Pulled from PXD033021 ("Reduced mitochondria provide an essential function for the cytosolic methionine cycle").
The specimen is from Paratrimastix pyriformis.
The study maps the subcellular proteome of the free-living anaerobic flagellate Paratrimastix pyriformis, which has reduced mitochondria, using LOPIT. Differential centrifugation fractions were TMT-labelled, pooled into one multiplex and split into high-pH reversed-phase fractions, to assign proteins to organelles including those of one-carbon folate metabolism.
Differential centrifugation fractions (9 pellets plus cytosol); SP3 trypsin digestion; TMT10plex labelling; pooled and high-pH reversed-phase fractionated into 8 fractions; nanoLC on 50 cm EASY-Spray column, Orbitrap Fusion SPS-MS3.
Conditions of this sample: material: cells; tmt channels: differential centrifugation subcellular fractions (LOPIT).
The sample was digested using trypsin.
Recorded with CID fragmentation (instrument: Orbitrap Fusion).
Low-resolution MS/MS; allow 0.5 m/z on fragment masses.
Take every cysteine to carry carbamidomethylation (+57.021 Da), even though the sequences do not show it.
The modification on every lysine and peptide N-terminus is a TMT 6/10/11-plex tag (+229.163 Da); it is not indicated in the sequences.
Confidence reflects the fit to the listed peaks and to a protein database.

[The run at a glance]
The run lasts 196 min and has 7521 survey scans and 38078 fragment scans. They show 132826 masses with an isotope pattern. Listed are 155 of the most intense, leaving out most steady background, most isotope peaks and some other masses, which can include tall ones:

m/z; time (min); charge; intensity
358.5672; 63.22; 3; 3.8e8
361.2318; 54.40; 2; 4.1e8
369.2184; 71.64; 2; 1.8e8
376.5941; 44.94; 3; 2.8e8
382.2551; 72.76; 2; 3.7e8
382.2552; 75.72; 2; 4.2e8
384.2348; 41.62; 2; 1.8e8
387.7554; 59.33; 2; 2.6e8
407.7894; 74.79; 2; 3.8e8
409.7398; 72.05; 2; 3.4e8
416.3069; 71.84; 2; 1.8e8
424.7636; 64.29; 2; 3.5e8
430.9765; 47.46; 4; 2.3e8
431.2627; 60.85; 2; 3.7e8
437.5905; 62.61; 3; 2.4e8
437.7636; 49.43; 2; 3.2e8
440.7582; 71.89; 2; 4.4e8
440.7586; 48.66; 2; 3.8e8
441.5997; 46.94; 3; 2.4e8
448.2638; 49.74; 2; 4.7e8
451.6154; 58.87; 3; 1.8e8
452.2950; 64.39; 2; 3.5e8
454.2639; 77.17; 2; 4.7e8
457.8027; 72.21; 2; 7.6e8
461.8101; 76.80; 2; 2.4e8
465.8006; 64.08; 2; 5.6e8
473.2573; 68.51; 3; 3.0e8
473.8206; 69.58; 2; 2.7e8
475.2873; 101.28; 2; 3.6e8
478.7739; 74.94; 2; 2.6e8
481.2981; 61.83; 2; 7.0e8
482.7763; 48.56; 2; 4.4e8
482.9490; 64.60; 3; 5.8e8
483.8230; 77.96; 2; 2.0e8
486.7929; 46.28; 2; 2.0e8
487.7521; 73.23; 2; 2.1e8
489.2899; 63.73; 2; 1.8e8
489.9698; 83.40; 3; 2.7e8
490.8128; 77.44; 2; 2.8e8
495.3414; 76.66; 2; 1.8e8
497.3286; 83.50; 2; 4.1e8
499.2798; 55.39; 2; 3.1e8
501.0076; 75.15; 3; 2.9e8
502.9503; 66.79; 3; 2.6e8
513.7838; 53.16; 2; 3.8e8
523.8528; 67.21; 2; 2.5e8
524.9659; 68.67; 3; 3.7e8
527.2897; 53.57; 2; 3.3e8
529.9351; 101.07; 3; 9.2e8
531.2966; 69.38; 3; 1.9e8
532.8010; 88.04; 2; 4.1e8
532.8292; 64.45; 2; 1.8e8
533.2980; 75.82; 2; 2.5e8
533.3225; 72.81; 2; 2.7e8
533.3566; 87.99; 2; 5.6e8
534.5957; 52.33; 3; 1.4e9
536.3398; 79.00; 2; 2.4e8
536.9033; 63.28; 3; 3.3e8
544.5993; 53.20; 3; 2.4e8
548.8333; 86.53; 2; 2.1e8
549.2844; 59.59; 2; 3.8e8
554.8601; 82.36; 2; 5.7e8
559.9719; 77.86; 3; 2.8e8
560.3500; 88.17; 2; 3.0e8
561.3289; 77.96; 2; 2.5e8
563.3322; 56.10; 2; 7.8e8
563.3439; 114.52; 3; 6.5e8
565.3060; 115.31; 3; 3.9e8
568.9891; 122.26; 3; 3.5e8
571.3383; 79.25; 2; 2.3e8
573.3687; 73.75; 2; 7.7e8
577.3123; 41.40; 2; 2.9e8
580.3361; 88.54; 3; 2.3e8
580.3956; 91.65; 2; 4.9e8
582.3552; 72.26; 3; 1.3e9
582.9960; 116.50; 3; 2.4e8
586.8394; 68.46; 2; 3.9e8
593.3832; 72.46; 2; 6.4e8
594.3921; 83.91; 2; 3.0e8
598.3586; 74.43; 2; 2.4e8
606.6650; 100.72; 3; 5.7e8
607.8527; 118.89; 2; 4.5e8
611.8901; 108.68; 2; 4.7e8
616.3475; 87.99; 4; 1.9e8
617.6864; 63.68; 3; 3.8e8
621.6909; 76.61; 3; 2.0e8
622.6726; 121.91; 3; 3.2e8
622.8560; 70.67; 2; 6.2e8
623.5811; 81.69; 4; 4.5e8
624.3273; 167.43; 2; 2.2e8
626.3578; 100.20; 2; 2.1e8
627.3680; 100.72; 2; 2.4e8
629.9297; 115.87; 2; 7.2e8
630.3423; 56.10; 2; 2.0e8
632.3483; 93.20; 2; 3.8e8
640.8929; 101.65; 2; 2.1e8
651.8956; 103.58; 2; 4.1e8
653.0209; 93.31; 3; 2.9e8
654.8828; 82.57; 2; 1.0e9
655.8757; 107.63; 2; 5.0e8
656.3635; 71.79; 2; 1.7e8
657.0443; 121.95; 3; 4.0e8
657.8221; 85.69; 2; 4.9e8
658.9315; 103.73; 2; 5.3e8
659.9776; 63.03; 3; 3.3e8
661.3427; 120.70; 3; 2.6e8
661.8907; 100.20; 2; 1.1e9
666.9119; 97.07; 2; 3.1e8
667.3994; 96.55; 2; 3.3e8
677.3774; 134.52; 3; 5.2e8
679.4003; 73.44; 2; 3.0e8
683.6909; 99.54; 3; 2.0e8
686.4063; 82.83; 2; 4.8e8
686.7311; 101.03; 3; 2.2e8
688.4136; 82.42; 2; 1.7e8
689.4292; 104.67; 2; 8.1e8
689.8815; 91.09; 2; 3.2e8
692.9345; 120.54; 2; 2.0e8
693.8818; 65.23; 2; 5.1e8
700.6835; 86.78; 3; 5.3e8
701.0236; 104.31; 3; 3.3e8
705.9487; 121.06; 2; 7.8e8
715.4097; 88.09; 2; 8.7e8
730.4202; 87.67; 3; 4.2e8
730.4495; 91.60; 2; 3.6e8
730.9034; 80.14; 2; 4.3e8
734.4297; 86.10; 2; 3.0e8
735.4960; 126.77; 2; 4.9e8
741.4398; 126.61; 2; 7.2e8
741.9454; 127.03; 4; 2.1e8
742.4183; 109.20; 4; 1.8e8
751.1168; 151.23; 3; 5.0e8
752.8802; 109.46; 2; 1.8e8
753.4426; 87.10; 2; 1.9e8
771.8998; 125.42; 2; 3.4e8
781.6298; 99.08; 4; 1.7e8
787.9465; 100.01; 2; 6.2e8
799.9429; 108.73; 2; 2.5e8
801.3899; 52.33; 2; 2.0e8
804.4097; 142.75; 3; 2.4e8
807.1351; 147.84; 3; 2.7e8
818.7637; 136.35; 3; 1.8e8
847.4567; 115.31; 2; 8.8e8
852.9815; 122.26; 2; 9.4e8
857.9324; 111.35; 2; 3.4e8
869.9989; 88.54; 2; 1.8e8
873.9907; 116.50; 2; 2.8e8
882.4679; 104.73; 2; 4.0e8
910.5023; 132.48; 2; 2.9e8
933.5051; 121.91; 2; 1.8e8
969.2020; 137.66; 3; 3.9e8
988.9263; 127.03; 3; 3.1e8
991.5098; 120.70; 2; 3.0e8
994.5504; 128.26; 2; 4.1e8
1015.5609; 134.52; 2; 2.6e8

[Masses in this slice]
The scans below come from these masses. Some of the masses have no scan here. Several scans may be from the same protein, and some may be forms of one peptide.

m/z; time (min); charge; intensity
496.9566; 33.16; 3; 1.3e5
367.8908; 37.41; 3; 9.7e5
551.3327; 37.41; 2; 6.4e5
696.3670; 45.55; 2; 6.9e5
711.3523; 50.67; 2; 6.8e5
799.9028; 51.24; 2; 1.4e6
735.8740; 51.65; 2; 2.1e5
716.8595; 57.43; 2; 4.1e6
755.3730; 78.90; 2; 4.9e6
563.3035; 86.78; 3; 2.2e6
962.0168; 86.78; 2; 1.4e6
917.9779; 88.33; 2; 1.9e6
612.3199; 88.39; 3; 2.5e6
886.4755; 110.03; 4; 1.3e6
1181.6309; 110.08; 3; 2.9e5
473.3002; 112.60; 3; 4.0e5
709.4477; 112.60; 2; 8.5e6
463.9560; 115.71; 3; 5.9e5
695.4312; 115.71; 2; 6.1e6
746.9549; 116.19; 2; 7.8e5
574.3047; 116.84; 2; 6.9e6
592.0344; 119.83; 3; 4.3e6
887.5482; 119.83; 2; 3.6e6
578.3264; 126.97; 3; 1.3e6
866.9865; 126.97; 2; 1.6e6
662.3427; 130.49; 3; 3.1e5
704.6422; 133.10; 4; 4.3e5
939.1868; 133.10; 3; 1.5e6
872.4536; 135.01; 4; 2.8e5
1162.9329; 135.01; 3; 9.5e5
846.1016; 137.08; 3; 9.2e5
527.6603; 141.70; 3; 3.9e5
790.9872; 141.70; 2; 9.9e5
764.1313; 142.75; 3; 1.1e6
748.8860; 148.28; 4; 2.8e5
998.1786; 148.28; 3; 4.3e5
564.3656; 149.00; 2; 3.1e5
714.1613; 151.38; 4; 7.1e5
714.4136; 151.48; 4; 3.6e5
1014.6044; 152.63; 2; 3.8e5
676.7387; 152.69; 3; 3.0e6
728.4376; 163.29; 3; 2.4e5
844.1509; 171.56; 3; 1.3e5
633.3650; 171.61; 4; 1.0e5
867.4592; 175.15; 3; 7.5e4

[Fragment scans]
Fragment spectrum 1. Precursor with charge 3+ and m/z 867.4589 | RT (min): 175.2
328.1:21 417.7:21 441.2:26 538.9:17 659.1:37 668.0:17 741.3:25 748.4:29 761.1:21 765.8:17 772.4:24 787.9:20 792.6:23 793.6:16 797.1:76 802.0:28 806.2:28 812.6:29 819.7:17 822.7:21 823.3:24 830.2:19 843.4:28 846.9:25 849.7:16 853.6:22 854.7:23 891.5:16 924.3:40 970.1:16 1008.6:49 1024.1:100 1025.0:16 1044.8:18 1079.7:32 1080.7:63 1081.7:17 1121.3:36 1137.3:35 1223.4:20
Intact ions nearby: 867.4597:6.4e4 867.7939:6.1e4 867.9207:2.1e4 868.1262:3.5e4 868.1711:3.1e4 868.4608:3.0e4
Explained peaks:
m/z 328.1: y3
m/z 441.2: y4
m/z 787.9: b13-H2O++
m/z 797.1: b13++
m/z 819.7: y15++
m/z 846.9: b14++
m/z 891.5: y8-H2O
m/z 1008.6: y9
m/z 1024.1: b17++
m/z 1079.7: y10
m/z 1080.7: b18++
m/z 1121.3: y21++
m/z 1137.3: b19++
m/z 1223.4: b21++
Call: EASVFAELDCGLAVQNLLLTAH
Confidence: high, 90%
From: Nitroreductase family protein (PAPYR_8717, A0ABQ8UFL9)

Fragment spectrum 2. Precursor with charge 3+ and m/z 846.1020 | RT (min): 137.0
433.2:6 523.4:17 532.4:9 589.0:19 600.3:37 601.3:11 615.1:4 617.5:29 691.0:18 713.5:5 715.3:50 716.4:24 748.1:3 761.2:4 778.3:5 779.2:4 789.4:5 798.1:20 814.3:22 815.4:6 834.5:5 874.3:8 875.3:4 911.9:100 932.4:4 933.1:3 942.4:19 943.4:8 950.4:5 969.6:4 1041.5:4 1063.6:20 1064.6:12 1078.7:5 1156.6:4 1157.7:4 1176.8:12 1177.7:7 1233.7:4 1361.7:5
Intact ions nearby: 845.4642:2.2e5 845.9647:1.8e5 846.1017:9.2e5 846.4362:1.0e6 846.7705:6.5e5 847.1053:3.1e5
Explained peaks:
m/z 532.4: b7++
m/z 589.0: b8++
m/z 600.3: y5
m/z 601.3: y5 isotope
m/z 617.5: b9++
m/z 691.0: b10++
m/z 715.3: y6
m/z 716.4: y6 isotope
m/z 778.3: b4
m/z 798.1: b12++
m/z 814.3: y7
m/z 815.4: y7 isotope
m/z 911.9: b14++
m/z 932.4: b6-H2O
m/z 942.4: y8
m/z 943.4: y8 isotope
m/z 950.4: b6
m/z 1041.5: y9
m/z 1063.6: b7
m/z 1064.6: b7 isotope
m/z 1156.6: y10
m/z 1176.8: b8
m/z 1177.7: b8 isotope
m/z 1233.7: b9
Call: QQEYATILGFDVQVDPEAQR
Confidence: very high, 99%
From: Eukaryotic translation initiation factor 5B (PAPYR_201, A0ABQ8UV46)

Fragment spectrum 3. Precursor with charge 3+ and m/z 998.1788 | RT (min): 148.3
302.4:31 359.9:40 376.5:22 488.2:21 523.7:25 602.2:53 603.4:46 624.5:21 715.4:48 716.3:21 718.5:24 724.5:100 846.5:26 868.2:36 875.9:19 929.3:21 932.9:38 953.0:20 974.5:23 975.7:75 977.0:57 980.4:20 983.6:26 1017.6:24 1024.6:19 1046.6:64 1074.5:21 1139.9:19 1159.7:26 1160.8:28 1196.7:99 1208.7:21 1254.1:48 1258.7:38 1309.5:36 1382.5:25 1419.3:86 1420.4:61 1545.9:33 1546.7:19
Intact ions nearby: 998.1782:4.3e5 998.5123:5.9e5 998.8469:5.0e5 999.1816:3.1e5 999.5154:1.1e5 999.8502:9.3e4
Explained peaks:
m/z 302.4: y3++
m/z 359.9: y4++
m/z 376.5: y1
m/z 488.2: b7++
m/z 602.2: b4
m/z 624.5: y9++
m/z 715.4: b5
m/z 716.3: b5 isotope
m/z 718.5: y4
m/z 724.5: y11++
m/z 846.5: b6
m/z 868.2: y14++
m/z 974.5: y16++
m/z 975.7: b7
m/z 1017.6: y7
m/z 1046.6: b8
m/z 1074.5: y18++
m/z 1139.9: y19++
m/z 1159.7: b9
m/z 1254.1: y21++
m/z 1258.7: b10
m/z 1309.5: b23++
m/z 1545.9: b13
m/z 1546.7: b13 isotope
Call: AGEDLMEALVTADAETEALDDARK
Confidence: very high, 99%
From: U3 small nucleolar RNA-associated protein 12 (PAPYR_6107, A0ABQ8UIC0)

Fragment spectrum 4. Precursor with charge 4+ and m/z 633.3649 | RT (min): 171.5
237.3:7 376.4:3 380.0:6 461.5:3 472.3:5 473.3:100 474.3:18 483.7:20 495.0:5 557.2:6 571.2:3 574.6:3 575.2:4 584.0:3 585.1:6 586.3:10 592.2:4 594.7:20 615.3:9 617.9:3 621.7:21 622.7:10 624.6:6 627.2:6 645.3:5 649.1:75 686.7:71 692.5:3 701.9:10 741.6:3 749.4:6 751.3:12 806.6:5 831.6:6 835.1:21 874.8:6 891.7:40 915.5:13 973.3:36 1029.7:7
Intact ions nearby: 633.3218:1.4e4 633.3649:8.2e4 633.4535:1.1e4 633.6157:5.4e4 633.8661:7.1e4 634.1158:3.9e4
Explained peaks:
m/z 237.3: y2++
m/z 376.4: y1
m/z 473.3: y2
m/z 474.3: y2 isotope
m/z 574.6: y8++
m/z 586.3: y3
m/z 692.5: b10++
m/z 749.4: y4
m/z 806.6: b12++
m/z 835.1: b13++
m/z 891.7: b14++
m/z 973.3: b15++
m/z 1029.7: b16++
Call: LRDPMDLIEAVEGIYLPK
Confidence: high, 95%
From: N-acetyltransferase domain-containing protein (PAPYR_4448, A0ABQ8UNU0)

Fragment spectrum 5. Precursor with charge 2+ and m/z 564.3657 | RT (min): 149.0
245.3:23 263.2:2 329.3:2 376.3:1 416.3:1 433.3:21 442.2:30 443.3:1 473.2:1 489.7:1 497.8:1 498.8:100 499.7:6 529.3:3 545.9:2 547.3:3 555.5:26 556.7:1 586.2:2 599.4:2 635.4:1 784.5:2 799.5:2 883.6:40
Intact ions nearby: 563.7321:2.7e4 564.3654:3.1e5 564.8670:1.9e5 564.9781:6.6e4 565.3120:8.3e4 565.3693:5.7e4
Explained peaks:
m/z 245.3: y2
m/z 329.3: b1
m/z 529.3: b3
m/z 555.5: prec-H2O++
m/z 784.5: b6
m/z 799.5: y8
m/z 883.6: b7
Call: VSLGPTVIL
Confidence: very high, 99%
From: Splicing factor 3B subunit 1 (PAPYR_8984, A0ABQ8UEZ7)

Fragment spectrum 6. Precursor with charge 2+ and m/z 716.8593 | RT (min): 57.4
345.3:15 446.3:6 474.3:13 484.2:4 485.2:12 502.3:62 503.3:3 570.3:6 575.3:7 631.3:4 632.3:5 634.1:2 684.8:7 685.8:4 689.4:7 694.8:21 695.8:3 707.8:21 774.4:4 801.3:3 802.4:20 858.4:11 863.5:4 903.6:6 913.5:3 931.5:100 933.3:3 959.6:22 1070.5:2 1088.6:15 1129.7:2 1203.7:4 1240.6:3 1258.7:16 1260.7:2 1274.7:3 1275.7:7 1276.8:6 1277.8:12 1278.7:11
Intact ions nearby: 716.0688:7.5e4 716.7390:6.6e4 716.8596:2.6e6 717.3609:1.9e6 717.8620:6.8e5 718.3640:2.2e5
Explained peaks:
m/z 345.3: b1
m/z 446.3: a2
m/z 474.3: b2
m/z 484.2: y4-H2O
m/z 485.2: y4-NH3
m/z 502.3: y4
m/z 503.3: y4 isotope
m/z 575.3: b3
m/z 631.3: y5
m/z 632.3: b4
m/z 689.4: b5
m/z 707.8: prec-H2O++
m/z 802.4: b6
m/z 858.4: y8
m/z 903.6: a7
m/z 913.5: b7-H2O
m/z 931.5: b7
m/z 959.6: y9
m/z 1070.5: y10-H2O
m/z 1088.6: y10
m/z 1129.7: b9
m/z 1240.6: b10-H2O
m/z 1258.7: b10
Call: DETGGLEPTER
Confidence: very high, 99%
From: Small nuclear ribonucleoprotein Sm D1 (PAPYR_10527, A0ABQ8UAQ5)

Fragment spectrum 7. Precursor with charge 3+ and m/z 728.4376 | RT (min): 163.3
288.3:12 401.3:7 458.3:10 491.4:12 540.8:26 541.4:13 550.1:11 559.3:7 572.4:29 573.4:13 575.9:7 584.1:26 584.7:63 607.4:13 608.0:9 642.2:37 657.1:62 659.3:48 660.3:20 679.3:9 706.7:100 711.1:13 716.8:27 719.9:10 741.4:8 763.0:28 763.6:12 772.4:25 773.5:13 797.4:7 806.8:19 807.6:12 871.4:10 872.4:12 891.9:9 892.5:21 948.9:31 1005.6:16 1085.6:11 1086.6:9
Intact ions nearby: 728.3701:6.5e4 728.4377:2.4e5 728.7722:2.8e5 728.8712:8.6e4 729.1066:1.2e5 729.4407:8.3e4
Explained peaks:
m/z 288.3: y2
m/z 401.3: y3
m/z 458.3: y4
m/z 540.8: b9-H2O++
m/z 550.1: b9++
m/z 572.4: y5
m/z 573.4: y5 isotope
m/z 607.4: b10++
m/z 657.1: b11++
m/z 659.3: y6
m/z 660.3: y6 isotope
m/z 706.7: b12++
m/z 763.0: b13++
m/z 772.4: y7
m/z 773.5: y7 isotope
m/z 806.8: b14++
m/z 807.6: y16++
m/z 871.4: y8 or y17++
m/z 892.5: b16++
m/z 948.9: b17++
m/z 1085.6: y10
m/z 1086.6: y10 isotope
Call: VIQGLGTTVDVVLSNGILR
Confidence: very high, 99%
From: Eukaryotic translation initiation factor 5B (PAPYR_201, A0ABQ8UV46)

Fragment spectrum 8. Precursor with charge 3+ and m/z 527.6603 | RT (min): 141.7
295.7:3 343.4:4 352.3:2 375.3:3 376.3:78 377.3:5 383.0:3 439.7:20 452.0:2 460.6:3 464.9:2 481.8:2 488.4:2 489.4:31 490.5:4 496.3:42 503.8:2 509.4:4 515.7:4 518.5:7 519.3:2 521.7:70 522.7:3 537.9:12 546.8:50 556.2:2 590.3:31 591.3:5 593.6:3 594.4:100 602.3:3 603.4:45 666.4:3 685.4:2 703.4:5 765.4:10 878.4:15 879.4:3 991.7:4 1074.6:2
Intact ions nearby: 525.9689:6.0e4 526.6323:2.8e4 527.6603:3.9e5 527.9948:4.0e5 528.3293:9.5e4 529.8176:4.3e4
Explained peaks:
m/z 295.7: y3++
m/z 352.3: y4++
m/z 376.3: y1
m/z 377.3: y1 isotope
m/z 439.7: b6++
m/z 489.4: y2
m/z 490.5: y2 isotope
m/z 496.3: b7++
m/z 515.7: y7++
m/z 521.7: prec-H2O+++
m/z 537.9: b8-H2O++
m/z 546.8: b8++
m/z 590.3: y3
m/z 591.3: y3 isotope
m/z 594.4: b9-H2O++
m/z 603.4: b9++
m/z 666.4: b4
m/z 703.4: y4
m/z 765.4: b5
m/z 878.4: b6
m/z 879.4: b6 isotope
m/z 1074.6: b8-H2O
Call: SFSDVLLTLK
Confidence: very high, 99%
From: Major facilitator superfamily permease (PAPYR_4441, A0ABQ8UKE4)

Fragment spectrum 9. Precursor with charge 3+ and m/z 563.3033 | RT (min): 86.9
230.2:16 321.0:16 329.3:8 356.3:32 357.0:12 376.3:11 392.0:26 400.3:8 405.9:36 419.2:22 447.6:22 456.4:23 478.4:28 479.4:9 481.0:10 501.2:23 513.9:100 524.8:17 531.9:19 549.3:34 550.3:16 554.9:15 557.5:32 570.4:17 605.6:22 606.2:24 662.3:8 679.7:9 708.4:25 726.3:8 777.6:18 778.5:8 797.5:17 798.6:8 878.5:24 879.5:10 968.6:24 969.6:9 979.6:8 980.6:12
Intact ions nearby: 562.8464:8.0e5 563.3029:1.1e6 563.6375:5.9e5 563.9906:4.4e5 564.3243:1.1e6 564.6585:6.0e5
Explained peaks:
m/z 321.0: b4++
m/z 356.3: b5++
m/z 405.9: b6++
m/z 456.4: b7++
m/z 478.4: y4
m/z 479.4: y4 isotope
m/z 513.9: b8++
m/z 524.8: y10++
m/z 549.3: y5
m/z 550.3: y5 isotope
m/z 557.5: prec-H2O+++
m/z 570.4: b9++
m/z 606.2: b10++
m/z 662.3: y6
m/z 679.7: b11++
m/z 777.6: y7
m/z 778.5: y7 isotope
m/z 878.5: y8
m/z 879.5: y8 isotope
Call: GHTDAVTDLAFVGR
Confidence: very high, 99%
From: U3 small nucleolar RNA-associated protein 12 (PAPYR_6107, A0ABQ8UIC0)

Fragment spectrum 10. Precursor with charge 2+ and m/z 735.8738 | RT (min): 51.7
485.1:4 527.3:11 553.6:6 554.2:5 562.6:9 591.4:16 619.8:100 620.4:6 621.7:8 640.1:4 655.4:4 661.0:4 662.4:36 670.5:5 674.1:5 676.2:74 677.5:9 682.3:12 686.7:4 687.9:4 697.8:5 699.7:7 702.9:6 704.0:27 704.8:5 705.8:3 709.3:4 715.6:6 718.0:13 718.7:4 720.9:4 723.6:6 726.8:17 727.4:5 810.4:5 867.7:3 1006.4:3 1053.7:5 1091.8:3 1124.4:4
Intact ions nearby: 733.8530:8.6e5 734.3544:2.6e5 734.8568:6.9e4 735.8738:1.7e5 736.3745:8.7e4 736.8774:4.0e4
Explained peaks:
m/z 527.3: b8++
m/z 562.6: b9++
m/z 591.4: b10++
m/z 619.8: b11++
m/z 676.2: b12++
m/z 682.3: b4
m/z 726.8: prec-H2O++
m/z 810.4: b5
m/z 1053.7: b8
m/z 1124.4: b9
Call: HTDVQGGEAGGIT
Confidence: very high, 99%
From: Eukaryotic translation initiation factor 5B (PAPYR_201, A0ABQ8UV46)

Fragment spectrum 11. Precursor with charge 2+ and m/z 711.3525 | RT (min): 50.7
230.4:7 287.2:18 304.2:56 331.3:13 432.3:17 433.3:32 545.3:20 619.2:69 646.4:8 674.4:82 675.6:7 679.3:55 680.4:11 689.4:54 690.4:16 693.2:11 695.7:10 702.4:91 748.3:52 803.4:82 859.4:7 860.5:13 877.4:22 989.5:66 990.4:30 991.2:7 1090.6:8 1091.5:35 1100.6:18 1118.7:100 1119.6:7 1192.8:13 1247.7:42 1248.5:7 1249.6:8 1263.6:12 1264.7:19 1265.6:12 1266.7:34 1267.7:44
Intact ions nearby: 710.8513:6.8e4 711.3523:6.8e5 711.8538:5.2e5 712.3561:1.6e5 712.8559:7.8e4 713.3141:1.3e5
Explained peaks:
m/z 287.2: y2-NH3
m/z 304.2: y2
m/z 331.3: b1
m/z 432.3: b2
m/z 433.3: y3
m/z 545.3: b3
m/z 619.2: y5
m/z 646.4: a4
m/z 674.4: b4
m/z 675.6: b4 isotope
m/z 702.4: prec-H2O++
m/z 748.3: y6
m/z 803.4: b5
m/z 859.4: y7-H2O
m/z 860.5: b6
m/z 877.4: y7
m/z 989.5: b7
m/z 990.4: y8
m/z 1090.6: a8
m/z 1091.5: y9
m/z 1100.6: b8-H2O
m/z 1118.7: b8
m/z 1119.6: b8 isotope
m/z 1247.7: b9
m/z 1248.5: b9 isotope
Call: TTLEEGEEER
Confidence: very high, 99%
From: U3 small nucleolar RNA-associated protein 12 (PAPYR_6107, A0ABQ8UIC0)

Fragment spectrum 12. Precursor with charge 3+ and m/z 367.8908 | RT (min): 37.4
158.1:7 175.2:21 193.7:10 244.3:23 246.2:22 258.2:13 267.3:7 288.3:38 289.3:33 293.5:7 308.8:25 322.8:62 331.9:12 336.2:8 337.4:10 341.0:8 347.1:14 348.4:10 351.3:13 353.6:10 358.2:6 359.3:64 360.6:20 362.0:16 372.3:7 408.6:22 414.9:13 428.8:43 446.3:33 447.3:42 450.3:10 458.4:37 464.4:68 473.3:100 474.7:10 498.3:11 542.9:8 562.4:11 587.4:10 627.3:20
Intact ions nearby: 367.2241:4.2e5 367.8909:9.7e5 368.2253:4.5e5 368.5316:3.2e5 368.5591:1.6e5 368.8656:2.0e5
Explained peaks:
m/z 158.1: y1-NH3
m/z 175.2: y1
m/z 193.7: b1++
m/z 246.2: y2
m/z 258.2: b2++
m/z 322.8: b3++
m/z 358.2: a1
m/z 359.3: y3
m/z 362.0: prec-H2O+++
m/z 372.3: b4++
m/z 428.8: b5++
m/z 458.4: y4
m/z 464.4: b6++
m/z 498.3: b2-NH3
m/z 587.4: y5
m/z 627.3: b3-NH3
Call: REEVLAR
Confidence: high, 95%
From: Eukaryotic translation initiation factor 5B (PAPYR_201, A0ABQ8UV46)

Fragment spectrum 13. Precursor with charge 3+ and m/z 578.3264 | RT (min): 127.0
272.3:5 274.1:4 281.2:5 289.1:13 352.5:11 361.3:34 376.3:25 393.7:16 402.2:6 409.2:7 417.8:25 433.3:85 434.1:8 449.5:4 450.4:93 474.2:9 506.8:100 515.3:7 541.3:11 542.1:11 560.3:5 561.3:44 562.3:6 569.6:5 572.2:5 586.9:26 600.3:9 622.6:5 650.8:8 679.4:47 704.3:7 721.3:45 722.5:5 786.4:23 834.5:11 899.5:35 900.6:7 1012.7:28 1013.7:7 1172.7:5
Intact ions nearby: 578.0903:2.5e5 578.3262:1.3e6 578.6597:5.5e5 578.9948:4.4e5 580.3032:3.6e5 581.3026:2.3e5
Explained peaks:
m/z 281.2: y3++
m/z 361.3: y4++
m/z 376.3: y1
m/z 393.7: b5++
m/z 417.8: y5++
m/z 433.3: y2
m/z 434.1: y2 isotope
m/z 450.4: b6++
m/z 474.2: y6++
m/z 506.8: b7++
m/z 561.3: y3
m/z 562.3: y3 isotope
m/z 586.9: b8++
m/z 600.3: b4
m/z 650.8: b9++
m/z 679.4: b10++
m/z 704.3: y4-NH3
m/z 721.3: y4
m/z 722.5: y4 isotope
m/z 786.4: b5
m/z 834.5: y5
m/z 899.5: b6
m/z 900.6: b6 isotope
m/z 1012.7: b7
m/z 1013.7: b7 isotope
m/z 1172.7: b8
Call: APAMWLLCQGK
Confidence: very high, 99%
From: U3 small nucleolar RNA-associated protein 12 (PAPYR_6107, A0ABQ8UIC0)

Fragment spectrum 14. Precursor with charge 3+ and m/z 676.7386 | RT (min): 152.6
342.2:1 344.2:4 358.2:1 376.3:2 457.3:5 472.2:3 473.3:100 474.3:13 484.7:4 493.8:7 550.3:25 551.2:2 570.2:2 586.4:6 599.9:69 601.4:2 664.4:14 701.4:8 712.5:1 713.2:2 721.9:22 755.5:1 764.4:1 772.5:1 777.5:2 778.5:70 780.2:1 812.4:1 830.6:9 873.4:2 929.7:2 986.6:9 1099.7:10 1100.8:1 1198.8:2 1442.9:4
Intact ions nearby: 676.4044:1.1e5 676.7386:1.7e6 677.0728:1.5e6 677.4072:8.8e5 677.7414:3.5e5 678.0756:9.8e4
Explained peaks:
m/z 473.3: y2
m/z 474.3: y2 isotope
m/z 484.7: b7-H2O++
m/z 493.8: b7++
m/z 550.3: b8++
m/z 586.4: y3
m/z 599.9: b9++
m/z 664.4: b10++
m/z 701.4: y4
m/z 721.9: b11++
m/z 772.5: b5
m/z 778.5: b12++
m/z 830.6: y5
m/z 986.6: b7
m/z 1099.7: b8
m/z 1100.8: b8 isotope
m/z 1442.9: b11
Call: SLNLDTLLVEDLPK
Confidence: very high, 99%
From: Small nuclear ribonucleoprotein Sm D1 (PAPYR_10527, A0ABQ8UAQ5)

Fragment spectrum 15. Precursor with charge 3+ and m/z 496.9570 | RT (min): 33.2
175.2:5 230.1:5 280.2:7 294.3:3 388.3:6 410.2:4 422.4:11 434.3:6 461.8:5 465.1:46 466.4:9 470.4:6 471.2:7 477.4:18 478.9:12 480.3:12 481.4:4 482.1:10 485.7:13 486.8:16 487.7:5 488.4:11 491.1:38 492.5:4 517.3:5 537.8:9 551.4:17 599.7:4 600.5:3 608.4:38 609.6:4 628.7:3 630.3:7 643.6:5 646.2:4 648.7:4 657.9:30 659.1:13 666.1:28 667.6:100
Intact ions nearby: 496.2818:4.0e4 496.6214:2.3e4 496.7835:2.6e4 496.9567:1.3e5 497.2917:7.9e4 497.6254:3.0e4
Explained peaks:
m/z 175.2: y1
m/z 388.3: y3
m/z 422.4: b3++
m/z 486.8: b4++
m/z 491.1: prec-H2O+++
m/z 517.3: y4
m/z 551.4: b5++
m/z 608.4: b6++
m/z 646.2: y5
m/z 657.9: b7++
Call: KQQEENVR
Confidence: high, 90%
From: Small nuclear ribonucleoprotein Sm D1 (PAPYR_10527, A0ABQ8UAQ5)

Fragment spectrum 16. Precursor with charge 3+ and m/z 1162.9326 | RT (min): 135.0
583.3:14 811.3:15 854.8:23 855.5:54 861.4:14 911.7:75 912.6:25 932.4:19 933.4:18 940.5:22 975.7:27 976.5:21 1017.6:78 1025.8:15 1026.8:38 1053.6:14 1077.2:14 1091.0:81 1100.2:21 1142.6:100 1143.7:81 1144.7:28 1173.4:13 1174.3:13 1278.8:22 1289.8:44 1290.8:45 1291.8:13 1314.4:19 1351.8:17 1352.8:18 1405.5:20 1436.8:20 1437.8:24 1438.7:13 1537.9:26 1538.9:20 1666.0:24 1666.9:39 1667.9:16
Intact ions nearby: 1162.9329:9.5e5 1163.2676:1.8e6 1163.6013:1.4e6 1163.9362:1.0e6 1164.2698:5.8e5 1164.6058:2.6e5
Explained peaks:
m/z 583.3: b3
m/z 854.8: b15++
m/z 861.4: y7
m/z 911.7: b16++
m/z 932.4: y8
m/z 975.7: b18++
m/z 1053.6: b8
m/z 1142.6: y10
m/z 1143.7: y10 isotope
m/z 1173.4: b21++ or y22-H2O++
m/z 1289.8: y11
m/z 1351.8: b12
m/z 1436.8: y12
m/z 1537.9: y13
m/z 1538.9: y13 isotope
m/z 1666.0: y15
Call: HTDVQGGEAGGITQQIGATFFPIASIQEQTR
Confidence: high, 90%
From: Eukaryotic translation initiation factor 5B (PAPYR_201, A0ABQ8UV46)

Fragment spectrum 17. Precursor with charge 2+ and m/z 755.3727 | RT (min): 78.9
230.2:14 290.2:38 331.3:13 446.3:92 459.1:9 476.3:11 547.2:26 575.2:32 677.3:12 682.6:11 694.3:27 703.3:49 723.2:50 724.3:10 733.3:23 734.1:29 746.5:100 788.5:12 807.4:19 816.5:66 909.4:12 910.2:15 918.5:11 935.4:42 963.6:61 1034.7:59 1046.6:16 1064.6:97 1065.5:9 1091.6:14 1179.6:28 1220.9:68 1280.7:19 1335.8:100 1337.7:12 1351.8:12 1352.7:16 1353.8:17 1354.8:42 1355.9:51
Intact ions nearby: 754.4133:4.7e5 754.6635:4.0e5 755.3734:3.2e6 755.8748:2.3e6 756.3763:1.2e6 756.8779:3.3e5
Explained peaks:
m/z 290.2: y2
m/z 331.3: b1
m/z 446.3: b2
m/z 459.1: y4-NH3 or y8-H2O++
m/z 476.3: y4
m/z 547.2: y5
m/z 575.2: b3
m/z 677.3: y6-NH3
m/z 694.3: y6
m/z 703.3: b4
m/z 746.5: prec-H2O++
m/z 788.5: a5
m/z 807.4: y7
m/z 816.5: b5
m/z 918.5: y8-NH3
m/z 935.4: y8
m/z 963.6: b6
m/z 1034.7: b7
m/z 1046.6: y9-H2O
m/z 1064.6: y9
m/z 1065.5: y9 isotope
m/z 1091.6: b8
m/z 1179.6: y10
m/z 1335.8: b10
Call: TDEQLFAGEDR
Confidence: very high, 99%
From: U3 small nucleolar RNA-associated protein 12 (PAPYR_6107, A0ABQ8UIC0)

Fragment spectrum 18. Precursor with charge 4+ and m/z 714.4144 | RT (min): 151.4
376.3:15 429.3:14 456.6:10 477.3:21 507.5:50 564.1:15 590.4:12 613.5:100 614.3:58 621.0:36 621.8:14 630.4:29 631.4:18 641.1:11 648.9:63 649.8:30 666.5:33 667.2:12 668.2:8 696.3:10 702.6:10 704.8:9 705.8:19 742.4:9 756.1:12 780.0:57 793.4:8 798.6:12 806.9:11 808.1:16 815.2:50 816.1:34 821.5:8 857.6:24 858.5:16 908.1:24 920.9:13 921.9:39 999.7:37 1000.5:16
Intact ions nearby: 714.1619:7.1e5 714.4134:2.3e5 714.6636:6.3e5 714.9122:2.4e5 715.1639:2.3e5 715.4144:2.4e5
Explained peaks:
m/z 376.3: y1
m/z 477.3: y2
m/z 507.5: y7++
m/z 564.1: y8++
m/z 590.4: y3
m/z 621.0: y9++
m/z 630.4: b4
m/z 648.9: b11++
m/z 798.6: b6
m/z 815.2: y12++
m/z 857.6: y6
m/z 858.5: y6 isotope
m/z 920.9: b15++
Call: MAVVPALENAAMWNIRPGLLTK as its M+1 isotope
Confidence: high, 95%
From: U3 small nucleolar RNA-associated protein 12 (PAPYR_6107, A0ABQ8UIC0)

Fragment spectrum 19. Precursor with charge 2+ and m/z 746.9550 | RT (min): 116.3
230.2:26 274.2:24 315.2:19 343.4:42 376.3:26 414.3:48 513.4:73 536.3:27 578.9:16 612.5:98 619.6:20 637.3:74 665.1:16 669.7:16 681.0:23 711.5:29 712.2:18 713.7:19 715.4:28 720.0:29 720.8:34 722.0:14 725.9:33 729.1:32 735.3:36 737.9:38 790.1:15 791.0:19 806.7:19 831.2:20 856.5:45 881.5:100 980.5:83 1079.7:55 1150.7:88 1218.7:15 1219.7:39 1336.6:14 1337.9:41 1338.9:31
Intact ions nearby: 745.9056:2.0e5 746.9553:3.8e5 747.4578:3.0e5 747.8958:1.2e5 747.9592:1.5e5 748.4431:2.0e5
Explained peaks:
m/z 315.2: a1
m/z 343.4: b1
m/z 376.3: y1
m/z 414.3: b2
m/z 513.4: b3
m/z 536.3: y2
m/z 612.5: b4
m/z 637.3: y3
m/z 737.9: prec-H2O++
m/z 856.5: b6
m/z 881.5: y5
m/z 980.5: y6
m/z 1079.7: y7
m/z 1150.7: y8
Call: IAVVMITCK
Confidence: very high, 99%
From: Splicing factor 3B subunit 1 (PAPYR_8984, A0ABQ8UEZ7)

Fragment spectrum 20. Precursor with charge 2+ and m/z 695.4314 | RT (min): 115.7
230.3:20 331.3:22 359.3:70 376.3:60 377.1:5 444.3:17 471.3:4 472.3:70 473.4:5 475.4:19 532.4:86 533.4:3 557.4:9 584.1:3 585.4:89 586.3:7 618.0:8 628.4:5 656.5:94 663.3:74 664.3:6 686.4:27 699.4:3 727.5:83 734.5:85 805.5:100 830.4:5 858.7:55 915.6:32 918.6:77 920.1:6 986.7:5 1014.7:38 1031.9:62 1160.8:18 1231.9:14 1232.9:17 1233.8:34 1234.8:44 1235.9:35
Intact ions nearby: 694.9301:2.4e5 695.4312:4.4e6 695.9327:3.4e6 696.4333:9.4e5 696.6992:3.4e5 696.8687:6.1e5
Explained peaks:
m/z 331.3: a1
m/z 359.3: b1
m/z 376.3: y1
m/z 444.3: a2
m/z 472.3: b2
m/z 473.4: b2 isotope
m/z 475.4: y2
m/z 532.4: y3
m/z 533.4: y3 isotope
m/z 557.4: a3
m/z 585.4: b3
m/z 586.3: b3 isotope
m/z 628.4: a4
m/z 656.5: b4
m/z 663.3: y4
m/z 664.3: y4 isotope
m/z 686.4: prec-H2O++
m/z 699.4: a5
m/z 727.5: b5
m/z 734.5: y5
m/z 805.5: y6
m/z 858.7: b6
m/z 915.6: b7
m/z 918.6: y7
m/z 986.7: a8
m/z 1014.7: b8
Call: EILAAMGVK
Confidence: very high, 99%
From: Eukaryotic translation initiation factor 5B (PAPYR_201, A0ABQ8UV46)

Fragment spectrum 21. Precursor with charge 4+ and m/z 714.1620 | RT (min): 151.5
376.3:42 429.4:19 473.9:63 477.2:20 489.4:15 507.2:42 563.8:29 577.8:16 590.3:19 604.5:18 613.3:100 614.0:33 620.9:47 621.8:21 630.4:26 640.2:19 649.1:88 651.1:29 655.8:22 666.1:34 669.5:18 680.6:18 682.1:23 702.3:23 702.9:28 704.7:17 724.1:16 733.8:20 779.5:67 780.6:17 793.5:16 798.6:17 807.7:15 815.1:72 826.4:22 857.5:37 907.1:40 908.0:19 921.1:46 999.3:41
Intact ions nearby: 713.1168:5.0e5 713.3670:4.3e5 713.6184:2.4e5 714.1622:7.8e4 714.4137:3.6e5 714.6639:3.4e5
Explained peaks:
m/z 376.3: y1
m/z 429.4: y6++
m/z 477.2: y2
m/z 590.3: y3
m/z 620.9: y9++
m/z 630.4: b4
m/z 649.1: b11++
m/z 779.5: y11++
m/z 798.6: b6 or b13-H2O++
m/z 807.7: b13++
m/z 815.1: y12++
m/z 857.5: y6
m/z 921.1: b15++
m/z 999.3: b16++
Call: MAVVPALENAAMWNIRPGLLTK
Confidence: very high, 99%
From: U3 small nucleolar RNA-associated protein 12 (PAPYR_6107, A0ABQ8UIC0)

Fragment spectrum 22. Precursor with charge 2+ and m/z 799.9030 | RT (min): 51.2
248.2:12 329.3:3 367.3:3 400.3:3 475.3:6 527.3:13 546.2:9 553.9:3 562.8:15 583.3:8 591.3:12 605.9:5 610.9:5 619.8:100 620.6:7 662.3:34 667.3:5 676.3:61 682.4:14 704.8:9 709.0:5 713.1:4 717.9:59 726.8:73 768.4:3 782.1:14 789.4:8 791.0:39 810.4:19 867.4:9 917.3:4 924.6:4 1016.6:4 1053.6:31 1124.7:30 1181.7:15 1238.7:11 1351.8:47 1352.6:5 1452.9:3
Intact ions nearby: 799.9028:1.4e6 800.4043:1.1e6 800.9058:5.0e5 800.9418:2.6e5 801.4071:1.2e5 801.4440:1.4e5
Against scan 10, this peptide measures about 128.06 Da heavier. Recurring here: scan 10's b5, b8, b8++, b9, b9++, b10++, b11++ and b12++.
Explained peaks:
m/z 248.2: y2
m/z 367.3: b1
m/z 400.3: y4-H2O
m/z 475.3: y5
m/z 527.3: b8++
m/z 546.2: y6
m/z 562.8: b9++
m/z 583.3: b3
m/z 591.3: b10++
m/z 619.8: b11++
m/z 676.3: b12++
m/z 682.4: b4
m/z 726.8: b13++
m/z 789.4: y9
m/z 791.0: prec-H2O++
m/z 810.4: b5
m/z 867.4: b6
m/z 917.3: y10
m/z 924.6: b7
m/z 1016.6: y11
m/z 1053.6: b8
m/z 1124.7: b9
m/z 1181.7: b10
m/z 1238.7: b11
m/z 1351.8: b12
m/z 1452.9: b13
Call: HTDVQGGEAGGITQ
Confidence: very high, 99%
From: Eukaryotic translation initiation factor 5B (PAPYR_201, A0ABQ8UV46)

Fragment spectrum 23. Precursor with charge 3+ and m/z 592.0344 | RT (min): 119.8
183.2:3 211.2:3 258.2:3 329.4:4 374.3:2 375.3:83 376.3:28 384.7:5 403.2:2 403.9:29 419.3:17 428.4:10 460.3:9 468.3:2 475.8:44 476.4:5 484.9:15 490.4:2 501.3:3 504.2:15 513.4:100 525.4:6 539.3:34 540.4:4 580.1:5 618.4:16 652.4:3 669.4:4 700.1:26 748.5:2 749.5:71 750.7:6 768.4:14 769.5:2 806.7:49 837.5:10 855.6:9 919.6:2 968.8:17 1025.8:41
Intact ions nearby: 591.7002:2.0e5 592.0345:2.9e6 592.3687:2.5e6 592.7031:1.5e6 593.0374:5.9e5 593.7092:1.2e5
Explained peaks:
m/z 329.4: b1
m/z 375.3: y4++
m/z 384.7: b6++
m/z 403.9: y5++
m/z 419.3: b7-H2O++
m/z 428.4: b7++
m/z 460.3: y6++
m/z 475.8: b8-H2O++
m/z 484.9: b8++
m/z 504.2: y7++
m/z 513.4: b9++
m/z 525.4: b3
m/z 539.3: y2
m/z 540.4: y2 isotope
m/z 618.4: b11++
m/z 652.4: y3
m/z 669.4: b5
m/z 700.1: b12++
m/z 749.5: y4
m/z 750.7: y4 isotope
m/z 768.4: b6
m/z 769.5: b6 isotope
m/z 806.7: y5
m/z 837.5: b7-H2O
m/z 855.6: b7
m/z 919.6: y6
m/z 968.8: b8
m/z 1025.8: b9
Call: VPVSGVSIGPIYK
Confidence: very high, 99%
From: Eukaryotic translation initiation factor 5B (PAPYR_201, A0ABQ8UV46)

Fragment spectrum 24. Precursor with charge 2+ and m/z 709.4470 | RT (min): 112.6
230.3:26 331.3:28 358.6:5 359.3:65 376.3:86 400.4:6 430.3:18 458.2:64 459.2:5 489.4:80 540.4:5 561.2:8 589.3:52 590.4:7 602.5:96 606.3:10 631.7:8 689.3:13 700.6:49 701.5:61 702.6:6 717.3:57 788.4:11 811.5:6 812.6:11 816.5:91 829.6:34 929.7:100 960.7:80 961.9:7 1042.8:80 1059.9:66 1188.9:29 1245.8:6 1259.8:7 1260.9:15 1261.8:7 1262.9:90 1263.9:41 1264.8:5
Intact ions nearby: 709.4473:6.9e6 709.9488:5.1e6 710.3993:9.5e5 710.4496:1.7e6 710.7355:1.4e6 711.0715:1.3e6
Explained peaks:
m/z 331.3: a1
m/z 359.3: b1
m/z 376.3: y1
m/z 430.3: a2
m/z 458.2: b2
m/z 459.2: b2 isotope
m/z 489.4: y2
m/z 561.2: a3
m/z 589.3: b3
m/z 590.4: b3 isotope
m/z 602.5: y3
m/z 700.6: prec-H2O++
m/z 701.5: y4
m/z 702.6: y4 isotope
m/z 717.3: b4
m/z 788.4: a5
m/z 811.5: y5-H2O
m/z 812.6: y5-NH3
m/z 816.5: b5
m/z 829.6: y5
m/z 929.7: b6
m/z 960.7: y6
m/z 1042.8: b7
m/z 1059.9: y7
Call: EVMQVLIK
Confidence: very high, 99%
From: Splicing factor 3B subunit 1 (PAPYR_8984, A0ABQ8UEZ7)

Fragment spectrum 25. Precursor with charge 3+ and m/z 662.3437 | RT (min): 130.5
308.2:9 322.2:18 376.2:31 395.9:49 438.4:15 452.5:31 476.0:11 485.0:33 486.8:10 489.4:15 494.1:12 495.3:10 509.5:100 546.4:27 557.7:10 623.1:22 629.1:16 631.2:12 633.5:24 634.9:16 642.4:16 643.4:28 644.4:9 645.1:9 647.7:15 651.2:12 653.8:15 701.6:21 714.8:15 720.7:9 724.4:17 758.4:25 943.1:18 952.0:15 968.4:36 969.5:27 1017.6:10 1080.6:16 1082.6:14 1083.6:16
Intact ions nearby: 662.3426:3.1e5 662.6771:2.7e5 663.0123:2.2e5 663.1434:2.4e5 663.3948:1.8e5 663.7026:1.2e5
Explained peaks:
m/z 322.2: y2
m/z 395.9: b4++
m/z 452.5: b5++
m/z 485.0: y8++
m/z 494.1: y4 or y12+++
m/z 509.5: b6++
m/z 557.7: b7++
m/z 631.2: b8++
m/z 643.4: b3
m/z 644.4: b3 isotope
m/z 724.4: y6
m/z 968.4: y8
m/z 969.5: y8 isotope
m/z 1017.6: b6
m/z 1082.6: y9
Call: EFHFLNPFTEATFR
Confidence: very high, 99%
From: Uncharacterized protein (PAPYR_9784, A0ABQ8UA69)

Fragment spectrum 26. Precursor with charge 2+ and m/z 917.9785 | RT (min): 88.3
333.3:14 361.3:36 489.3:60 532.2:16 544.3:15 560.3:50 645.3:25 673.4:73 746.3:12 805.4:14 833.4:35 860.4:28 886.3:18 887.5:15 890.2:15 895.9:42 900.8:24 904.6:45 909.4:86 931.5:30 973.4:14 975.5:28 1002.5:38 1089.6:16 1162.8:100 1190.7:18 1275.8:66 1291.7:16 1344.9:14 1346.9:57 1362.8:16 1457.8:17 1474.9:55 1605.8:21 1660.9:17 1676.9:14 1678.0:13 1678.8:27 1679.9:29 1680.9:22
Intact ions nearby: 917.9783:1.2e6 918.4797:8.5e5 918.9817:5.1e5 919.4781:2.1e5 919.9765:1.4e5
Explained peaks:
m/z 333.3: a1
m/z 361.3: b1
m/z 489.3: b2
m/z 532.2: a3
m/z 544.3: y5
m/z 560.3: b3
m/z 645.3: y6
m/z 673.4: b4
m/z 746.3: y7
m/z 805.4: a5
m/z 833.4: b5
m/z 860.4: y8
m/z 886.3: b6-H2O
m/z 904.6: b6
m/z 909.4: prec-H2O++
m/z 931.5: y9
m/z 975.5: b7
m/z 1002.5: y10
m/z 1089.6: b8
m/z 1162.8: y11
m/z 1190.7: b9
m/z 1275.8: y12
m/z 1291.7: b10
m/z 1344.9: b11-H2O
m/z 1346.9: y13
m/z 1362.8: b11
m/z 1457.8: y14-NH3
m/z 1474.9: y14
m/z 1660.9: b14
Call: MQALCAANTTAGQLR
Confidence: very high, 99%
From: Eukaryotic translation initiation factor 5B (PAPYR_201, A0ABQ8UV46)

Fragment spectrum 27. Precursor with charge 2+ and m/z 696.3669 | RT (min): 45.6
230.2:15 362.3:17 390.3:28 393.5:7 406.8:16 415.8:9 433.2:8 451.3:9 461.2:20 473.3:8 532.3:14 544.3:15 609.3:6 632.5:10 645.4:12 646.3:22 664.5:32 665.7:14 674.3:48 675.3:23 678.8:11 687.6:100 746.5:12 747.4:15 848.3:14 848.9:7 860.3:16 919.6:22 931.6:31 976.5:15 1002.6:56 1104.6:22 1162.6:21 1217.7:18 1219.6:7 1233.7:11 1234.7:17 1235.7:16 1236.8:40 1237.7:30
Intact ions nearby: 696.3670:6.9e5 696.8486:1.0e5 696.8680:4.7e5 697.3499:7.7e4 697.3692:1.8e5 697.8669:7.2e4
Compared with scan 26, the neutral mass is about 443.22 Da lighter. Shared peaks include scan 26's y5, y6, y7, y9 and y10. Shifted by that mass: scan 26's b5 to 390.3 (b1 here), b6 to 461.2 (b2 here), b7 to 532.3 (b3 here), b8 to 646.3 (b4 here), b9 to 747.4 (b5 here).
Explained peaks:
m/z 362.3: a1
m/z 390.3: b1
m/z 433.2: a2
m/z 461.2: b2
m/z 473.3: y4
m/z 532.3: b3
m/z 544.3: y5
m/z 609.3: b10++
m/z 645.4: y6
m/z 646.3: b4
m/z 687.6: prec-H2O++
m/z 746.5: y7
m/z 747.4: b5
m/z 919.6: b7
m/z 931.6: y9
m/z 976.5: b8
m/z 1002.6: y10
m/z 1104.6: b9
m/z 1217.7: b10
Call: CAANTTAGQLR
Confidence: very high, 99%
From: Eukaryotic translation initiation factor 5B (PAPYR_201, A0ABQ8UV46)

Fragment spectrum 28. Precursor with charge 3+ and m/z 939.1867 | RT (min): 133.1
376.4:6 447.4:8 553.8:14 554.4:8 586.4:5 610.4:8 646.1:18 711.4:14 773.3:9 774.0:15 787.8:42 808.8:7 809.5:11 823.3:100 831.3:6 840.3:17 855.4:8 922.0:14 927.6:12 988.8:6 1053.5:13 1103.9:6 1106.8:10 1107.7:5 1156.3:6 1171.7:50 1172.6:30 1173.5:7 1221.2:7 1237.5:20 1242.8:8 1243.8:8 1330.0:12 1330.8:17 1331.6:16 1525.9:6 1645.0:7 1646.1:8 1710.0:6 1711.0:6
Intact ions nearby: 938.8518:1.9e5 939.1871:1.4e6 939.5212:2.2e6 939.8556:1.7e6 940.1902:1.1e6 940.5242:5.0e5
Explained peaks:
m/z 376.4: y1
m/z 447.4: y2
m/z 553.8: b5++
m/z 586.4: y8++
m/z 610.4: y3
m/z 646.1: b7++
m/z 711.4: y4
m/z 787.8: b9++
m/z 823.3: b10++
m/z 840.3: y5
m/z 855.4: y13++
m/z 927.6: y6
m/z 988.8: b13++
m/z 1053.5: b14++
m/z 1103.9: b15++
m/z 1106.8: b5
m/z 1107.7: b5 isotope
m/z 1171.7: y8
m/z 1172.6: y8 isotope
m/z 1237.5: y17++
m/z 1242.8: y9
m/z 1243.8: y9 isotope
m/z 1525.9: y11
m/z 1645.0: b10
m/z 1646.1: b10 isotope
m/z 1710.0: y13
m/z 1711.0: y13 isotope
Call: IYGWKPSPWAPFSETYAK
Confidence: very high, 99%
From: Eukaryotic translation initiation factor 5B (PAPYR_201, A0ABQ8UV46)

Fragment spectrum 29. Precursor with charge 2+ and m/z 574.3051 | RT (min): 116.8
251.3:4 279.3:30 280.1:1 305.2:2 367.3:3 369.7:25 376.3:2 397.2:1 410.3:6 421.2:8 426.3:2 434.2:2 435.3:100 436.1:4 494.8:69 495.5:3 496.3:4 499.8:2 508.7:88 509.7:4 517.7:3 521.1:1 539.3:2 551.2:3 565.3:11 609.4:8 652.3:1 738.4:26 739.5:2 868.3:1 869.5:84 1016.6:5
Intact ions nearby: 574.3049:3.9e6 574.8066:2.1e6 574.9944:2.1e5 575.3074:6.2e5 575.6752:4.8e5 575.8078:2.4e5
Explained peaks:
m/z 279.3: y2
m/z 367.3: b1
m/z 369.7: b4++
m/z 410.3: y3
m/z 435.3: b5++
m/z 496.3: b2
m/z 508.7: b6++
m/z 565.3: prec-H2O++
m/z 609.4: b3
m/z 738.4: b4
m/z 739.5: b4 isotope
m/z 869.5: b5
m/z 1016.6: b6
Call: HELEMFL
Confidence: very high, 99%
From: Splicing factor 3B subunit 1 (PAPYR_8984, A0ABQ8UEZ7)

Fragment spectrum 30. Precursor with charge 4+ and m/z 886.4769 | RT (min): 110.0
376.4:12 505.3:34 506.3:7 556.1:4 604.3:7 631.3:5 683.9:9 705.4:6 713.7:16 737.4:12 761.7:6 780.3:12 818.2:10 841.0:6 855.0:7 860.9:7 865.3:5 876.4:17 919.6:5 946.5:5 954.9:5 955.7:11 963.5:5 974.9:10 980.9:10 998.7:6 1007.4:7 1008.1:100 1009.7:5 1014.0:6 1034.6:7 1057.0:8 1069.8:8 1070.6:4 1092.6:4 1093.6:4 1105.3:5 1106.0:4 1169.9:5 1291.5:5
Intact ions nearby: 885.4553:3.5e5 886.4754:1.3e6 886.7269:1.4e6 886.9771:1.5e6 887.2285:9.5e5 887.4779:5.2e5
Explained peaks:
m/z 376.4: y1
m/z 505.3: y2
m/z 506.3: y2 isotope
m/z 556.1: b8++
m/z 604.3: y3
m/z 705.4: y4
m/z 761.7: b13++
m/z 818.2: y13++
m/z 876.4: b16++
m/z 919.6: b17++
m/z 963.5: y6
m/z 998.7: b19++
m/z 1069.8: b21++
m/z 1093.6: b8-NH3
m/z 1105.3: b22++
m/z 1169.9: b23++
Call: GGKPPAGSPATAASAASASAAAELEEETVEK
Confidence: very high, 99%
From: Eukaryotic translation initiation factor 5B (PAPYR_201, A0ABQ8UV46)

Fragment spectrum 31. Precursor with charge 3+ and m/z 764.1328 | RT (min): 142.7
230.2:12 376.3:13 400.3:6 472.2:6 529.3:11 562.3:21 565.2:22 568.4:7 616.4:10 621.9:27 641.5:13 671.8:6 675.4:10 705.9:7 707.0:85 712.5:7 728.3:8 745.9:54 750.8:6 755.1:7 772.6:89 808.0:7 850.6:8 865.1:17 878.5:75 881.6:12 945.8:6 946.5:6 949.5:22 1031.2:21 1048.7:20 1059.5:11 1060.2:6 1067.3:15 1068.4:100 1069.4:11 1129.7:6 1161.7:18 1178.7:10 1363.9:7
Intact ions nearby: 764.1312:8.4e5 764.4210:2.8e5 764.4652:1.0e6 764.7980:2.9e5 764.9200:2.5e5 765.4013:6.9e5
Explained peaks:
m/z 376.3: y1
m/z 400.3: b2
m/z 529.3: b3
m/z 562.3: y2
m/z 616.4: b4
m/z 621.9: y6++
m/z 671.8: y7++
m/z 675.4: y3
m/z 707.0: y8++
m/z 772.6: y4
m/z 865.1: b12++
m/z 878.5: b6
m/z 881.6: y11++
m/z 946.5: y12++
m/z 949.5: b7
m/z 1129.7: y5
m/z 1161.7: b9
Call: GIESFDAVLKPLWK
Confidence: very high, 99%
From: Splicing factor 3B subunit 1 (PAPYR_8984, A0ABQ8UEZ7)

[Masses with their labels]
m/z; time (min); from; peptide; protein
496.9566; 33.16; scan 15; KQQEENVR; Small nuclear ribonucleoprotein Sm D1 (A0ABQ8UAQ5)
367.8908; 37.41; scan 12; REEVLAR; Eukaryotic translation initiation factor 5B (A0ABQ8UV46)
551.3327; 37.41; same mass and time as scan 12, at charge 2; REEVLAR; Eukaryotic translation initiation factor 5B (A0ABQ8UV46)
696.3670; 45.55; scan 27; CAANTTAGQLR; Eukaryotic translation initiation factor 5B (A0ABQ8UV46)
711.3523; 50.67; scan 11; TTLEEGEEER; U3 small nucleolar RNA-associated protein 12 (A0ABQ8UIC0)
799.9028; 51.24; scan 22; HTDVQGGEAGGITQ; Eukaryotic translation initiation factor 5B (A0ABQ8UV46)
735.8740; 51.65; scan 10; HTDVQGGEAGGIT; Eukaryotic translation initiation factor 5B (A0ABQ8UV46)
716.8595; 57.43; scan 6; DETGGLEPTER; Small nuclear ribonucleoprotein Sm D1 (A0ABQ8UAQ5)
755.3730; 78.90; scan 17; TDEQLFAGEDR; U3 small nucleolar RNA-associated protein 12 (A0ABQ8UIC0)
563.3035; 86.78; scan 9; GHTDAVTDLAFVGR; U3 small nucleolar RNA-associated protein 12 (A0ABQ8UIC0)
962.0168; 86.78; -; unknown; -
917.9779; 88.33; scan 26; MQALCAANTTAGQLR; Eukaryotic translation initiation factor 5B (A0ABQ8UV46)
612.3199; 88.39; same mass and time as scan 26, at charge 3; MQALCAANTTAGQLR; Eukaryotic translation initiation factor 5B (A0ABQ8UV46)
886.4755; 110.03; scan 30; GGKPPAGSPATAASAASASAAAELEEETVEK; Eukaryotic translation initiation factor 5B (A0ABQ8UV46)
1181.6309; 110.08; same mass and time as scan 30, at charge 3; GGKPPAGSPATAASAASASAAAELEEETVEK; Eukaryotic translation initiation factor 5B (A0ABQ8UV46)
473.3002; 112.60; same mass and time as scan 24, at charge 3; EVMQVLIK; Splicing factor 3B subunit 1 (A0ABQ8UEZ7)
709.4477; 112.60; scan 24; EVMQVLIK; Splicing factor 3B subunit 1 (A0ABQ8UEZ7)
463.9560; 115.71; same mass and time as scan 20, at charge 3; EILAAMGVK; Eukaryotic translation initiation factor 5B (A0ABQ8UV46)
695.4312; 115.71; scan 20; EILAAMGVK; Eukaryotic translation initiation factor 5B (A0ABQ8UV46)
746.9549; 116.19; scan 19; IAVVMITCK; Splicing factor 3B subunit 1 (A0ABQ8UEZ7)
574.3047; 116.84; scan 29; HELEMFL; Splicing factor 3B subunit 1 (A0ABQ8UEZ7)
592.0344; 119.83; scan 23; VPVSGVSIGPIYK; Eukaryotic translation initiation factor 5B (A0ABQ8UV46)
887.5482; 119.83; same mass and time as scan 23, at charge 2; VPVSGVSIGPIYK; Eukaryotic translation initiation factor 5B (A0ABQ8UV46)
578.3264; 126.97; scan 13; APAMWLLCQGK; U3 small nucleolar RNA-associated protein 12 (A0ABQ8UIC0)
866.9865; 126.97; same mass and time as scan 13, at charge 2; APAMWLLCQGK; U3 small nucleolar RNA-associated protein 12 (A0ABQ8UIC0)
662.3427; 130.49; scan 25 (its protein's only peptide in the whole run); EFHFLNPFTEATFR; Uncharacterized protein (A0ABQ8UA69) (rests on one peptide)
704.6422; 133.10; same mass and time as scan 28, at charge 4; IYGWKPSPWAPFSETYAK; Eukaryotic translation initiation factor 5B (A0ABQ8UV46)
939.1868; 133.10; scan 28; IYGWKPSPWAPFSETYAK; Eukaryotic translation initiation factor 5B (A0ABQ8UV46)
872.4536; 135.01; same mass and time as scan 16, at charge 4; HTDVQGGEAGGITQQIGATFFPIASIQEQTR; Eukaryotic translation initiation factor 5B (A0ABQ8UV46)
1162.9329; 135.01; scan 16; HTDVQGGEAGGITQQIGATFFPIASIQEQTR; Eukaryotic translation initiation factor 5B (A0ABQ8UV46)
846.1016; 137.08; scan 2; QQEYATILGFDVQVDPEAQR; Eukaryotic translation initiation factor 5B (A0ABQ8UV46)
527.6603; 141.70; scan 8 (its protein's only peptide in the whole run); SFSDVLLTLK; Major facilitator superfamily permease (A0ABQ8UKE4) (rests on one peptide)
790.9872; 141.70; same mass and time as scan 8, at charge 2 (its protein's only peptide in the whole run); SFSDVLLTLK; Major facilitator superfamily permease (A0ABQ8UKE4) (rests on one peptide)
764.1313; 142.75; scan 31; GIESFDAVLKPLWK; Splicing factor 3B subunit 1 (A0ABQ8UEZ7)
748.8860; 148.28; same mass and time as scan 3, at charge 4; AGEDLMEALVTADAETEALDDARK; U3 small nucleolar RNA-associated protein 12 (A0ABQ8UIC0)
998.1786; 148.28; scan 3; AGEDLMEALVTADAETEALDDARK; U3 small nucleolar RNA-associated protein 12 (A0ABQ8UIC0)
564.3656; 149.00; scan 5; VSLGPTVIL; Splicing factor 3B subunit 1 (A0ABQ8UEZ7)
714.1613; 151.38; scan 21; MAVVPALENAAMWNIRPGLLTK; U3 small nucleolar RNA-associated protein 12 (A0ABQ8UIC0)
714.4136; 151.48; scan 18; MAVVPALENAAMWNIRPGLLTK as its M+1 isotope; U3 small nucleolar RNA-associated protein 12 (A0ABQ8UIC0)
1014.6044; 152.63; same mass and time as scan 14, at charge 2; SLNLDTLLVEDLPK; Small nuclear ribonucleoprotein Sm D1 (A0ABQ8UAQ5)
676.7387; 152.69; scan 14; SLNLDTLLVEDLPK; Small nuclear ribonucleoprotein Sm D1 (A0ABQ8UAQ5)
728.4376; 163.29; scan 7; VIQGLGTTVDVVLSNGILR; Eukaryotic translation initiation factor 5B (A0ABQ8UV46)
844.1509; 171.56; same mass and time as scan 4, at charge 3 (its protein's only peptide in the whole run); LRDPMDLIEAVEGIYLPK; N-acetyltransferase domain-containing protein (A0ABQ8UNU0) (rests on one peptide)
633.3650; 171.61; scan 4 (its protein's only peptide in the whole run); LRDPMDLIEAVEGIYLPK; N-acetyltransferase domain-containing protein (A0ABQ8UNU0) (rests on one peptide)
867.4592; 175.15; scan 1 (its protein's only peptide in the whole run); EASVFAELDCGLAVQNLLLTAH; Nitroreductase family protein (A0ABQ8UFL9) (rests on one peptide)

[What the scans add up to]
- Scans 2, 7, 10, 12, 16, 20, 22, 23, 26, 27, 28 and 30: 12 peptides of Eukaryotic translation initiation factor 5B (PAPYR_201, A0ABQ8UV46). These scans cover residues 351-381, 386-392, 397-411, 434-464, 543-560, 647-665, 706-714, 785-797 and 810-829 of its 1040 residues.
- Scans 3, 9, 11, 13, 17, 18 and 21: 6 peptides of U3 small nucleolar RNA-associated protein 12 (PAPYR_6107, A0ABQ8UIC0). These scans cover residues 34-55, 93-102, 160-173, 343-353, 1007-1017 and 1049-1072 of its 1274 residues.
- Scans 5, 19, 24, 29 and 31: 5 peptides of Splicing factor 3B subunit 1 (PAPYR_8984, A0ABQ8UEZ7). These scans cover residues 260-273, 308-315, 512-520, 793-801 and 852-858 of its 858 residues.
- Scans 6, 14 and 15: 3 peptides of Small nuclear ribonucleoprotein Sm D1 (PAPYR_10527, A0ABQ8UAQ5). These scans cover residues 82-89, 173-183 and 331-344 of its 389 residues.